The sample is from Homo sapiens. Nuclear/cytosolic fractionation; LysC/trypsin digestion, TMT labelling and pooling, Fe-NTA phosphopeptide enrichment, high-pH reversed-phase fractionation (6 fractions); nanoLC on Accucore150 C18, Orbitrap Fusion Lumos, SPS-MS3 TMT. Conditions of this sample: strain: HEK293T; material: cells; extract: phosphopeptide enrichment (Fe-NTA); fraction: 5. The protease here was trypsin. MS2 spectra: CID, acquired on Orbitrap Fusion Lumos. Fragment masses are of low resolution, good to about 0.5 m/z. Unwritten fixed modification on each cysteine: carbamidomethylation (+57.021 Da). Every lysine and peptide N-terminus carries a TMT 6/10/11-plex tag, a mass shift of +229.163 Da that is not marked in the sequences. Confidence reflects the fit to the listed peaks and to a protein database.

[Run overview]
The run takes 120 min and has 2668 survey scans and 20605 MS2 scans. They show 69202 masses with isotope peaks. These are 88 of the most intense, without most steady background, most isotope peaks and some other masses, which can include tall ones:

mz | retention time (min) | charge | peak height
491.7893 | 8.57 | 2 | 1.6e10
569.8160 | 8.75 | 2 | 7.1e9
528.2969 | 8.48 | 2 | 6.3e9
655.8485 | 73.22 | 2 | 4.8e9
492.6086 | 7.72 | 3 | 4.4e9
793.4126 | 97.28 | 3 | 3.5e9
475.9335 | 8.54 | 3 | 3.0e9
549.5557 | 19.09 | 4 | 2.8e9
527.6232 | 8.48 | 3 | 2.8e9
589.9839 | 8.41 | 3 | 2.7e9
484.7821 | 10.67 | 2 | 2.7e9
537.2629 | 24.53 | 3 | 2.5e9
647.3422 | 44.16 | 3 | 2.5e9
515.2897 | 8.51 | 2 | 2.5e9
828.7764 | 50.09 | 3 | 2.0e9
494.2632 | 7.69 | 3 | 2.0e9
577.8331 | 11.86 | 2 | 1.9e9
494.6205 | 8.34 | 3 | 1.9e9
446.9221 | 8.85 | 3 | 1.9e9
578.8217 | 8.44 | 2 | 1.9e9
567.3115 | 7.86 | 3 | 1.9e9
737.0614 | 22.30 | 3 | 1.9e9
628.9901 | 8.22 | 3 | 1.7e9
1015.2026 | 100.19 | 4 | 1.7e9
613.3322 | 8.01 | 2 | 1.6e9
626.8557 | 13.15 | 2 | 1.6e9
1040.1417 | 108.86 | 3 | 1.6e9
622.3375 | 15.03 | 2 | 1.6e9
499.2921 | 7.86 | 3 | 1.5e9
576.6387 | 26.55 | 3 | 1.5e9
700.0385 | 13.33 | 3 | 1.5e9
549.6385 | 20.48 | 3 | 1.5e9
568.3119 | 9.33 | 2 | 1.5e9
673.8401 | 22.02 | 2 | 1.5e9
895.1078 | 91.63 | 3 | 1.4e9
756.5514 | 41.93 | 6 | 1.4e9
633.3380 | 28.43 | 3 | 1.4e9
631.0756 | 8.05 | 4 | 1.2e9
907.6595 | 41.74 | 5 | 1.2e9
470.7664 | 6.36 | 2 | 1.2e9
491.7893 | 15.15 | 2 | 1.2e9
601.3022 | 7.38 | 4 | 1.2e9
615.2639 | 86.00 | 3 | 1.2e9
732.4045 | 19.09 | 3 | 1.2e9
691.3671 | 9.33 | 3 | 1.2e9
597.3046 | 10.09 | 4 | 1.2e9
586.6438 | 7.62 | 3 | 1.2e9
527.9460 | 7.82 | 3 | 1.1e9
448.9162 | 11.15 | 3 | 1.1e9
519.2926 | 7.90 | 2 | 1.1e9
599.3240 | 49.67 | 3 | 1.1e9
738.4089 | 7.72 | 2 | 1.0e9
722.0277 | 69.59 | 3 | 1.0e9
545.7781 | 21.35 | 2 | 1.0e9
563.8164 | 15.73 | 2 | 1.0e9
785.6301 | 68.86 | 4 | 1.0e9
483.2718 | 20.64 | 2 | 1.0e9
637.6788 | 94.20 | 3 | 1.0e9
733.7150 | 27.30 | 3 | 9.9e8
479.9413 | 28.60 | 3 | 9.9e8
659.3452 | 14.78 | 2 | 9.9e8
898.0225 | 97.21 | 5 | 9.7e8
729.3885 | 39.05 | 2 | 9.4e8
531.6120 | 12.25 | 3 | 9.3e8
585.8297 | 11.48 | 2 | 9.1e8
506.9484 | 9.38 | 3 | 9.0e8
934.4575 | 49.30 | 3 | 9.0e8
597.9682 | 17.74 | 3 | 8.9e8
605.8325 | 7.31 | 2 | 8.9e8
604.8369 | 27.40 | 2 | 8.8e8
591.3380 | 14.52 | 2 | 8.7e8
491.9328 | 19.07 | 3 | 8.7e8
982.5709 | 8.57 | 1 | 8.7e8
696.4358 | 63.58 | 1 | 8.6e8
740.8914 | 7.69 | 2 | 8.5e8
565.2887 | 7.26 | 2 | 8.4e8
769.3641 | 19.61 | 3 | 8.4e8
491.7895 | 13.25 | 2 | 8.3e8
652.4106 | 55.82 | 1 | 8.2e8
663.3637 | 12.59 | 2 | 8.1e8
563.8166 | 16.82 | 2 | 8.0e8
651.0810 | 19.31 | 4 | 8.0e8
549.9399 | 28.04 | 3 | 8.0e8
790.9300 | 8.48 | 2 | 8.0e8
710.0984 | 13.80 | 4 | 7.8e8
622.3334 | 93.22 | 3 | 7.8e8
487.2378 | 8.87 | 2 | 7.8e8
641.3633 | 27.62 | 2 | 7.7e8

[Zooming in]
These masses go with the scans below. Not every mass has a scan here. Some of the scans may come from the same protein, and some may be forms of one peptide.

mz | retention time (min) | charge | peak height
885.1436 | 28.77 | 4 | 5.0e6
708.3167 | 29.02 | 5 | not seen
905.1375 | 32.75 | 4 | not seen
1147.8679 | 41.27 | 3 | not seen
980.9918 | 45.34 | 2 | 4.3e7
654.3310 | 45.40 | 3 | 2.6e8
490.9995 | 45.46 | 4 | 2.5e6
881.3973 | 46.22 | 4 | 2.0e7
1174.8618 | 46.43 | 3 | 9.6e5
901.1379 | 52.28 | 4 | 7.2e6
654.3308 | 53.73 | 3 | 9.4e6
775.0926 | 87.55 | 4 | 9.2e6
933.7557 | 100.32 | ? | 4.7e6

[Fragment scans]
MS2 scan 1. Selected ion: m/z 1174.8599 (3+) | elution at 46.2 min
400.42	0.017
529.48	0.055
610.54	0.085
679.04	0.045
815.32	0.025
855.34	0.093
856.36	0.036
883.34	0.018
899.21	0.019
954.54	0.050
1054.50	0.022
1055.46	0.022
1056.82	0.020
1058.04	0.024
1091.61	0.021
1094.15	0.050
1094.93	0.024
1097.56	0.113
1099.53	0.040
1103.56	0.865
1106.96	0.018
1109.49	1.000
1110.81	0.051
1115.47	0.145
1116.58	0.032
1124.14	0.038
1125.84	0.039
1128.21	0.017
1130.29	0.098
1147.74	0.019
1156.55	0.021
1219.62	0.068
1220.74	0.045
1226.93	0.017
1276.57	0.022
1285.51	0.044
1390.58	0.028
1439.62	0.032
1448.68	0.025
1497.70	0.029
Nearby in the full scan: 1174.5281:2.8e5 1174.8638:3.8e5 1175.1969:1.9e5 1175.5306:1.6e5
Peak identities:
855.34	y(5)+
1219.62	y(9)+
610.54	y(9)++
679.04	y(10)++ +H
1056.82	y(17)++
400.42	b(2)+ +VA
529.48	b(3)+ +E
1058.04	y(18)-H3PO4++
1285.51	b(24)-H3PO4++
856.36	y(5)+ 13C
1220.74	y(9)+ 13C
Best hit: VAEPGAEATSS(ph)TGEES(ph)GSEHPPAVPMHNK as its M+1 isotope [35%] or VAEPGAEATS(ph)STGEES(ph)GSEHPPAVPMHNK as its M+1 isotope [25%] or VAEPGAEATSS(ph)TGEESGS(ph)EHPPAVPMHNK as its M+1 isotope [10%] or VAEPGAEATSS(ph)T(ph)GEESGSEHPPAVPMHNK as its M+1 isotope [5%]
The fragments leave the site open.

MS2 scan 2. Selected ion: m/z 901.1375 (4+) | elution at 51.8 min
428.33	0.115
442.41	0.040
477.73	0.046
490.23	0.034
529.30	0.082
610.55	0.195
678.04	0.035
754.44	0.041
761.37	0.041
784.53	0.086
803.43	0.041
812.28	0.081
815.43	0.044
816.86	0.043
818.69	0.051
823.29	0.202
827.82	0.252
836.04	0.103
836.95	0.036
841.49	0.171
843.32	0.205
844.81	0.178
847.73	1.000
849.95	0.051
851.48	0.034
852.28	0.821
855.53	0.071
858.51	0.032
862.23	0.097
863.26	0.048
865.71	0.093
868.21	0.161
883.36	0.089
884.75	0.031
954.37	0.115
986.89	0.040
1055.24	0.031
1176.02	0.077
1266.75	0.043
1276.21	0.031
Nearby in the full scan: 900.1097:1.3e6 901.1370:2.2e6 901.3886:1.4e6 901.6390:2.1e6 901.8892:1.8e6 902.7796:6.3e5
Peak identities: -
Best hit: none found

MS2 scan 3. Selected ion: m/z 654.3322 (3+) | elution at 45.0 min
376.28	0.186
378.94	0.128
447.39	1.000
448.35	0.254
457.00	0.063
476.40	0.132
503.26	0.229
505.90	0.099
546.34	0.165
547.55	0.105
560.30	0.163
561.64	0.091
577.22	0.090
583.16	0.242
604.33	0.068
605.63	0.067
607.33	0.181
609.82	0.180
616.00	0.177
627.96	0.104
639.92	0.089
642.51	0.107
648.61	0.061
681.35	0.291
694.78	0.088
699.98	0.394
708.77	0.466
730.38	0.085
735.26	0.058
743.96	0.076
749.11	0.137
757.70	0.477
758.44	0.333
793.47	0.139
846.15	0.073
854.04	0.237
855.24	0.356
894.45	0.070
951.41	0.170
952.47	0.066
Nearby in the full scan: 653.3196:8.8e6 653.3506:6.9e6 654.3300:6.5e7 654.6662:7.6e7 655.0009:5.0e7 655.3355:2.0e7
Peak identities:
376.28	y(1)+ +K
447.39	y(2)+ +A
546.34	y(3)+ +V
378.94	y(5)++ +PL
505.90	y(7)++ +SS(ph)
951.41	b(7)+
476.40	b(7)++
757.70	b(12)++
793.47	b(13)++ +A
457.00	y(7)-H3PO4++
708.77	b(11)++ or b(12)-H3PO4++
648.61	p-H2O+++
448.35	y(2)+ 13C
952.47	b(7)+ 13C
Best hit: TPTSS(ph)PASS(ph)PLVAK [50%] or T(ph)PTSSPASS(ph)PLVAK [20%] or TPTS(ph)SPASS(ph)PLVAK [10%] or TPT(ph)SSPASS(ph)PLVAK [5%]
The fragments leave the site open.

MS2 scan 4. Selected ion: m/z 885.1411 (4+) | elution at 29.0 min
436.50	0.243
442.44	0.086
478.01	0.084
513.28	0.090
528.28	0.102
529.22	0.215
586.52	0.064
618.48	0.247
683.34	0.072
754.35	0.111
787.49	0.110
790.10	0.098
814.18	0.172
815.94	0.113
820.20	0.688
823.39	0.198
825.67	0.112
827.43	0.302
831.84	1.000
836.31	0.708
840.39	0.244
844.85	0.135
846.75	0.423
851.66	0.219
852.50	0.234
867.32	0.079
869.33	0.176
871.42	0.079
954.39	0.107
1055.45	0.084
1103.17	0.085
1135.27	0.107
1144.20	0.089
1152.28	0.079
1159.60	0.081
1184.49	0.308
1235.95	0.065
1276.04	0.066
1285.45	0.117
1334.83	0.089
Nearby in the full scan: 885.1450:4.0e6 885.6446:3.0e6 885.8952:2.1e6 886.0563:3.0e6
Peak identities:
871.42	y(5)+
436.50	y(5)++
618.48	y(9)++
823.39	y(13)++
867.32	y(14)++ +S
529.22	b(3)+ +VAE
683.34	b(5)+ +PG
754.35	b(6)+ +A
954.39	b(8)+ +EA
1055.45	b(9)+ +T
528.28	b(9)++
1152.28	b(20)++
790.10	b(14)-H3PO4++
1103.17	b(20)-H3PO4++
1235.95	b(23)-H3PO4++
1285.45	b(24)-H3PO4++
Best hit: VAEPGAEATS(ph)S(ph)TGEESGSEHPPAVPM(ox)HNK [20%] or VAEPGAEATS(ph)STGEES(ph)GSEHPPAVPM(ox)HNK [15%] or VAEPGAEATSS(ph)TGEES(ph)GSEHPPAVPM(ox)HNK [15%] or VAEPGAEATSSTGEES(ph)GS(ph)EHPPAVPM(ox)HNK [10%]
The fragments leave the site open.

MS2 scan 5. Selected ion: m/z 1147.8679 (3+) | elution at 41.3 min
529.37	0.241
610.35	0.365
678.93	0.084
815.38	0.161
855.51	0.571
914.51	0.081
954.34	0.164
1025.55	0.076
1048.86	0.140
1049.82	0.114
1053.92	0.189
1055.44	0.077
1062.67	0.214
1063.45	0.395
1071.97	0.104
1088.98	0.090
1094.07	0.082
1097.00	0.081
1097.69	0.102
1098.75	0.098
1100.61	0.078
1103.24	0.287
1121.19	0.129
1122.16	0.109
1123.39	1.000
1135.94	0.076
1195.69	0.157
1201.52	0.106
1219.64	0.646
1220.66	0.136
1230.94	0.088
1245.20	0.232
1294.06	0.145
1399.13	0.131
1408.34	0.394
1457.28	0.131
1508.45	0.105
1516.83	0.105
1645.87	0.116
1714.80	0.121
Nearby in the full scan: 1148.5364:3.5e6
Peak identities:
855.51	y(5)+
1025.55	y(7)+ +AV
1219.64	y(9)+ +PP
678.93	y(10)++ +H
815.38	y(13)++ +GSE
1457.28	y(26)++
529.37	b(3)+ +VAE
1055.44	b(9)+
1516.83	b(14)+
1645.87	b(15)+ +E
1508.45	y(28)-H3PO4++
1714.80	b(16)-H3PO4+
1063.45	b(20)-H3PO4++
1399.13	b(26)-H2O++
610.35	y(9)++ or y(3)-NH3+
914.51	y(15)-H3PO4++ or y(24)-H2O+++
954.34	b(8)+ or y(6)+
1195.69	b(23)-H3PO4++ or y(21)-H3PO4++
1201.52	a(11)+ or y(9)-H2O+
1294.06	b(24)++ or b(25)-H3PO4++
1408.34	b(26)++ or y(26)-H3PO4++
1220.66	y(9)+ 13C
Best hit: VAEPGAEATSSTGEES(ph)GSEHPPAVPMHNK [70%] or VAEPGAEATSSTGEESGS(ph)EHPPAVPMHNK [15%]
The fragments leave the site open.

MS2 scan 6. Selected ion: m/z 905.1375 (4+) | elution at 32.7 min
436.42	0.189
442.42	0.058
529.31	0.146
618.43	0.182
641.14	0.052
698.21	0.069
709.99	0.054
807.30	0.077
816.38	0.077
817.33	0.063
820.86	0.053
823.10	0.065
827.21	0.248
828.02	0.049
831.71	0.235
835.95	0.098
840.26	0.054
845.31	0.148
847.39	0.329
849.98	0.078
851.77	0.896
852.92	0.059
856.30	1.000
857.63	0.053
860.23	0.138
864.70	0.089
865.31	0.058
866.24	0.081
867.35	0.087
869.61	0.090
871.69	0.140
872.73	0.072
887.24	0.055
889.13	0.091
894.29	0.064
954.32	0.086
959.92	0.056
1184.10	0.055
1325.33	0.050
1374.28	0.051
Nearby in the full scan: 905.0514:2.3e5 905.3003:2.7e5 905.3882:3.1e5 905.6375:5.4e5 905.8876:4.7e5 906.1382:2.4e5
Peak identities:
871.69	y(5)+
436.42	y(5)++
618.43	y(9)++
867.35	y(14)++
889.13	y(21)+++
529.31	b(3)+ +VAE
954.32	b(8)+
856.30	y(21)-H3PO4+++
894.29	b(15)-H3PO4++
1325.33	b(24)-H3PO4++
872.73	y(5)+ 13C
Best hit: VAEPGAEAT(ph)S(ph)S(ph)TGEESGSEHPPAVPM(ox)HNK [10%] or VAEPGAEATS(ph)S(ph)TGEES(ph)GSEHPPAVPM(ox)HNK [10%] or VAEPGAEATS(ph)S(ph)T(ph)GEESGSEHPPAVPM(ox)HNK [5%] or VAEPGAEATS(ph)S(ph)TGEESGS(ph)EHPPAVPM(ox)HNK [5%]
The fragments leave the site open.

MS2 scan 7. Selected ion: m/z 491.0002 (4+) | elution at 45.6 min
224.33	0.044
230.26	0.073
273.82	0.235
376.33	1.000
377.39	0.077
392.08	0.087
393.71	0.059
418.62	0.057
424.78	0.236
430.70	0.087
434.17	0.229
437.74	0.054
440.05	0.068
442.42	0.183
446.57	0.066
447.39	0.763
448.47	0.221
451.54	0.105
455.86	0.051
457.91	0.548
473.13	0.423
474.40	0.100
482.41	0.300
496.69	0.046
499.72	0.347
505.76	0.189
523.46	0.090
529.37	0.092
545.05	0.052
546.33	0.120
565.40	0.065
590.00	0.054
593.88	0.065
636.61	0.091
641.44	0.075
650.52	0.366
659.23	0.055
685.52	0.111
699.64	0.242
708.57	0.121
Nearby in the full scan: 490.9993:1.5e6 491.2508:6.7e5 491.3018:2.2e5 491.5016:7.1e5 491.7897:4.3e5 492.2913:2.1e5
Peak identities:
376.33	y(1)+ +K
447.39	y(2)+ +A
224.33	y(2)++
546.33	y(3)+ +V
273.82	y(3)++
505.76	y(7)++
590.00	y(9)++ +PA
529.37	b(3)+ +TPT
641.44	y(4)-H2O+
685.52	b(5)-H3PO4+
699.64	b(11)-H2O++
377.39	y(1)+ 13C
448.47	y(2)+ 13C
Best hit: TPTSS(ph)PASS(ph)PLVAK [45%] or TPTS(ph)SPASS(ph)PLVAK [10%] or T(ph)PTSSPASS(ph)PLVAK [10%] or TPTSS(ph)PAS(ph)SPLVAK [10%]
The fragments leave the site open.

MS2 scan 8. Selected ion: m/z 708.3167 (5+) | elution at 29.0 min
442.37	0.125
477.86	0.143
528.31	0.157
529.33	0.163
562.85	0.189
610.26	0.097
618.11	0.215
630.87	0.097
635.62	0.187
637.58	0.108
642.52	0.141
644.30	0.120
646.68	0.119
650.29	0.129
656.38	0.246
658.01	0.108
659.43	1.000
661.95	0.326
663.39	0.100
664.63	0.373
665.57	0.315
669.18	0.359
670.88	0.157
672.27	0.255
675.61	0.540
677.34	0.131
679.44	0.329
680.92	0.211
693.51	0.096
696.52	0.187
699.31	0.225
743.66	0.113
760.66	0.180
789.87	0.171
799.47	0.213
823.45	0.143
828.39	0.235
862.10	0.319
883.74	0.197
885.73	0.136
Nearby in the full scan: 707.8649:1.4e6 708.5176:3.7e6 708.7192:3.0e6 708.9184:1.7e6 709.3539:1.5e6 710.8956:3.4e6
Peak identities:
664.63	y(16)+++
862.10	y(21)+++
529.33	b(3)+ +VAE
789.87	b(14)-H3PO4++
Best hit: VAEPGAEATS(ph)S(ph)TGEESGSEHPPAVPM(ox)HNK [10%] or VAEPGAEATSS(ph)TGEES(ph)GSEHPPAVPM(ox)HNK [10%] or VAEPGAEATS(ph)STGEES(ph)GSEHPPAVPM(ox)HNK [10%] or VAEPGAEATSSTGEES(ph)GS(ph)EHPPAVPM(ox)HNK [10%]
The fragments leave the site open.

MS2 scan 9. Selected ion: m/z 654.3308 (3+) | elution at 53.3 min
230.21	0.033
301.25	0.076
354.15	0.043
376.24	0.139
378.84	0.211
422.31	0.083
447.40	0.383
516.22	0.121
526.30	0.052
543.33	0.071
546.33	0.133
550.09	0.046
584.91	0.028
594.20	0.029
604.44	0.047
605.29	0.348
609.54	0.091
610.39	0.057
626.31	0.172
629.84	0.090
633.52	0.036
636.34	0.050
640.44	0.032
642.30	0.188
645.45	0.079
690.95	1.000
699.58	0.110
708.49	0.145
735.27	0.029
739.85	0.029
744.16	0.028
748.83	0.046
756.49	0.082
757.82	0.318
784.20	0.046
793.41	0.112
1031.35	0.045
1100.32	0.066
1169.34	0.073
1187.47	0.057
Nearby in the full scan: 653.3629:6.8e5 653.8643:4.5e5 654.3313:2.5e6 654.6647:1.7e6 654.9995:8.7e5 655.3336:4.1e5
Peak identities:
376.24	y(1)+ +K
447.40	y(2)+ +A
546.33	y(3)+ +V
756.49	y(5)+ +PL
378.84	y(5)++
422.31	y(6)++ +S
550.09	y(9)++ +PAS
633.52	y(10)++ +S(ph)
1031.35	b(7)+
516.22	b(7)++
708.49	b(11)++
757.82	b(12)++ +V
793.41	b(13)++ +A
1100.32	b(8)-H2O+
1187.47	b(9)-H2O+
594.20	b(9)-H2O++
748.83	b(12)-H2O++
Best hit: T(ph)PTSS(ph)PASSPLVAK [60%] or TPTS(ph)S(ph)PASSPLVAK [20%] or TPT(ph)SS(ph)PASSPLVAK [10%] or T(ph)PTS(ph)SPASSPLVAK [5%]
The fragments leave the site open.

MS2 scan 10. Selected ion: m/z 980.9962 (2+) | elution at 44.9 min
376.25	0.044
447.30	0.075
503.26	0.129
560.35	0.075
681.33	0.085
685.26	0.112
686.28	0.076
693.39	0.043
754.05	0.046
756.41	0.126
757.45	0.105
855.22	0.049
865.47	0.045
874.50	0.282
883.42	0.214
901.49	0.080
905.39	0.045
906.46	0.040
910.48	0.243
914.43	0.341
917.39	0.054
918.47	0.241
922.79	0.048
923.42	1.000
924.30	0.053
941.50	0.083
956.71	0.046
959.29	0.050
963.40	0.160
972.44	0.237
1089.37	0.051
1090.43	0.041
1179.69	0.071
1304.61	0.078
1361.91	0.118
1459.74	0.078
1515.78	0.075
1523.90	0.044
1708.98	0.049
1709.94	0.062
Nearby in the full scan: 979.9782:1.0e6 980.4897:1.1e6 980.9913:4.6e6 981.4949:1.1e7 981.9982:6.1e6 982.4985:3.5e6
Peak identities:
376.25	y(1)+ +K
447.30	y(2)+ +A
756.41	y(5)+ +PLV
923.42	y(6)+ +S(ph)
905.39	y(6)-H2O+
1515.78	y(12)-H2O+
685.26	b(5)-H3PO4+
924.30	y(6)+ 13C
Best hit: TPTSS(ph)PASS(ph)PLVAK [30%] or T(ph)PTSSPASS(ph)PLVAK [20%] or TPTSSPAS(ph)S(ph)PLVAK [20%] or TPTS(ph)SPASS(ph)PLVAK [10%]
The fragments leave the site open.

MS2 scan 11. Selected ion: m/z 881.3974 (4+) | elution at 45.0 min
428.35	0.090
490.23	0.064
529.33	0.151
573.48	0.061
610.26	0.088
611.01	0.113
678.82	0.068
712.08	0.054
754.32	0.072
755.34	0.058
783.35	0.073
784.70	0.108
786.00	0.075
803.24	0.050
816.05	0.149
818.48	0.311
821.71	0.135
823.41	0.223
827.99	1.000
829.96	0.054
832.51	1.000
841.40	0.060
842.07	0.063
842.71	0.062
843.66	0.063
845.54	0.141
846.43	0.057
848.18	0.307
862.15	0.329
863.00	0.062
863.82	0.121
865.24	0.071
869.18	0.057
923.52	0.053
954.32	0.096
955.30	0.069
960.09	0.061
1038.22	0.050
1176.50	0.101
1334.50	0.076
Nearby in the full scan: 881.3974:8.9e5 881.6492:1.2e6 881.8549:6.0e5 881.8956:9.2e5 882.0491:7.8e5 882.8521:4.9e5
Peak identities:
490.23	y(2)+ +NK
428.35	y(5)++ +PMH
678.82	y(10)++
923.52	y(23)+++
529.33	b(3)+ +VAE
754.32	b(6)+ +PGA
823.41	b(15)++
865.24	b(7)-H2O+
610.26	y(3)-NH3+ or y(9)++
954.32	y(6)+ or b(8)+
Best hit: VAEPGAEATSSTGEES(ph)GS(ph)EHPPAVPMHNK as its M+1 isotope [15%] or VAEPGAEATS(ph)S(ph)TGEESGSEHPPAVPMHNK as its M+1 isotope [10%] or VAEPGAEATS(ph)STGEES(ph)GSEHPPAVPMHNK as its M+1 isotope [5%] or VAEPGAEATSS(ph)TGEES(ph)GSEHPPAVPMHNK as its M+1 isotope [5%]
The fragments leave the site open.

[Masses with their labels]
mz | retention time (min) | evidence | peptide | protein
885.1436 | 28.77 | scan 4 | VAEPGAEATS(ph)S(ph)TGEESGSEHPPAVPM(ox)HNK (only a guess) | RRP1B, if the peptide is right
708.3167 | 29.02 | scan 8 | VAEPGAEATS(ph)S(ph)TGEESGSEHPPAVPM(ox)HNK (only a guess) | RRP1B, if the peptide is right
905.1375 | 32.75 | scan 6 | VAEPGAEAT(ph)S(ph)S(ph)TGEESGSEHPPAVPM(ox)HNK (only a guess) | RRP1B, if the peptide is right
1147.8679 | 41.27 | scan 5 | VAEPGAEATSSTGEES(ph)GSEHPPAVPMHNK (site uncertain) | RRP1B
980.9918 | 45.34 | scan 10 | TPTSS(ph)PASS(ph)PLVAK (only a guess) | RRP1B, if the peptide is right
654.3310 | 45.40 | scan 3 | TPTSS(ph)PASS(ph)PLVAK (uncertain) | RRP1B, if the peptide is right
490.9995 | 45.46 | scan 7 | TPTSS(ph)PASS(ph)PLVAK (site uncertain) | RRP1B
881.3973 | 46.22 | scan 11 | VAEPGAEATSSTGEES(ph)GS(ph)EHPPAVPMHNK as its M+1 isotope (only a guess) | RRP1B, if the peptide is right
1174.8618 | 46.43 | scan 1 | VAEPGAEATSS(ph)TGEES(ph)GSEHPPAVPMHNK as its M+1 isotope (only a guess) | RRP1B, if the peptide is right
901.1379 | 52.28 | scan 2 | no label | -
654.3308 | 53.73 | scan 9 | T(ph)PTSS(ph)PASSPLVAK (site uncertain) | RRP1B
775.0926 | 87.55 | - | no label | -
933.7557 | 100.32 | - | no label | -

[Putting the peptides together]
- Scans 5, 7 and 9: 2 peptides of Ribosomal RNA processing protein 1 homolog B (RRP1B, Q14684). These scans cover residues 443-471 and 728-741 of its 758 residues. Scans 1, 3, 4, 6, 8, 10 and 11 may belong here too.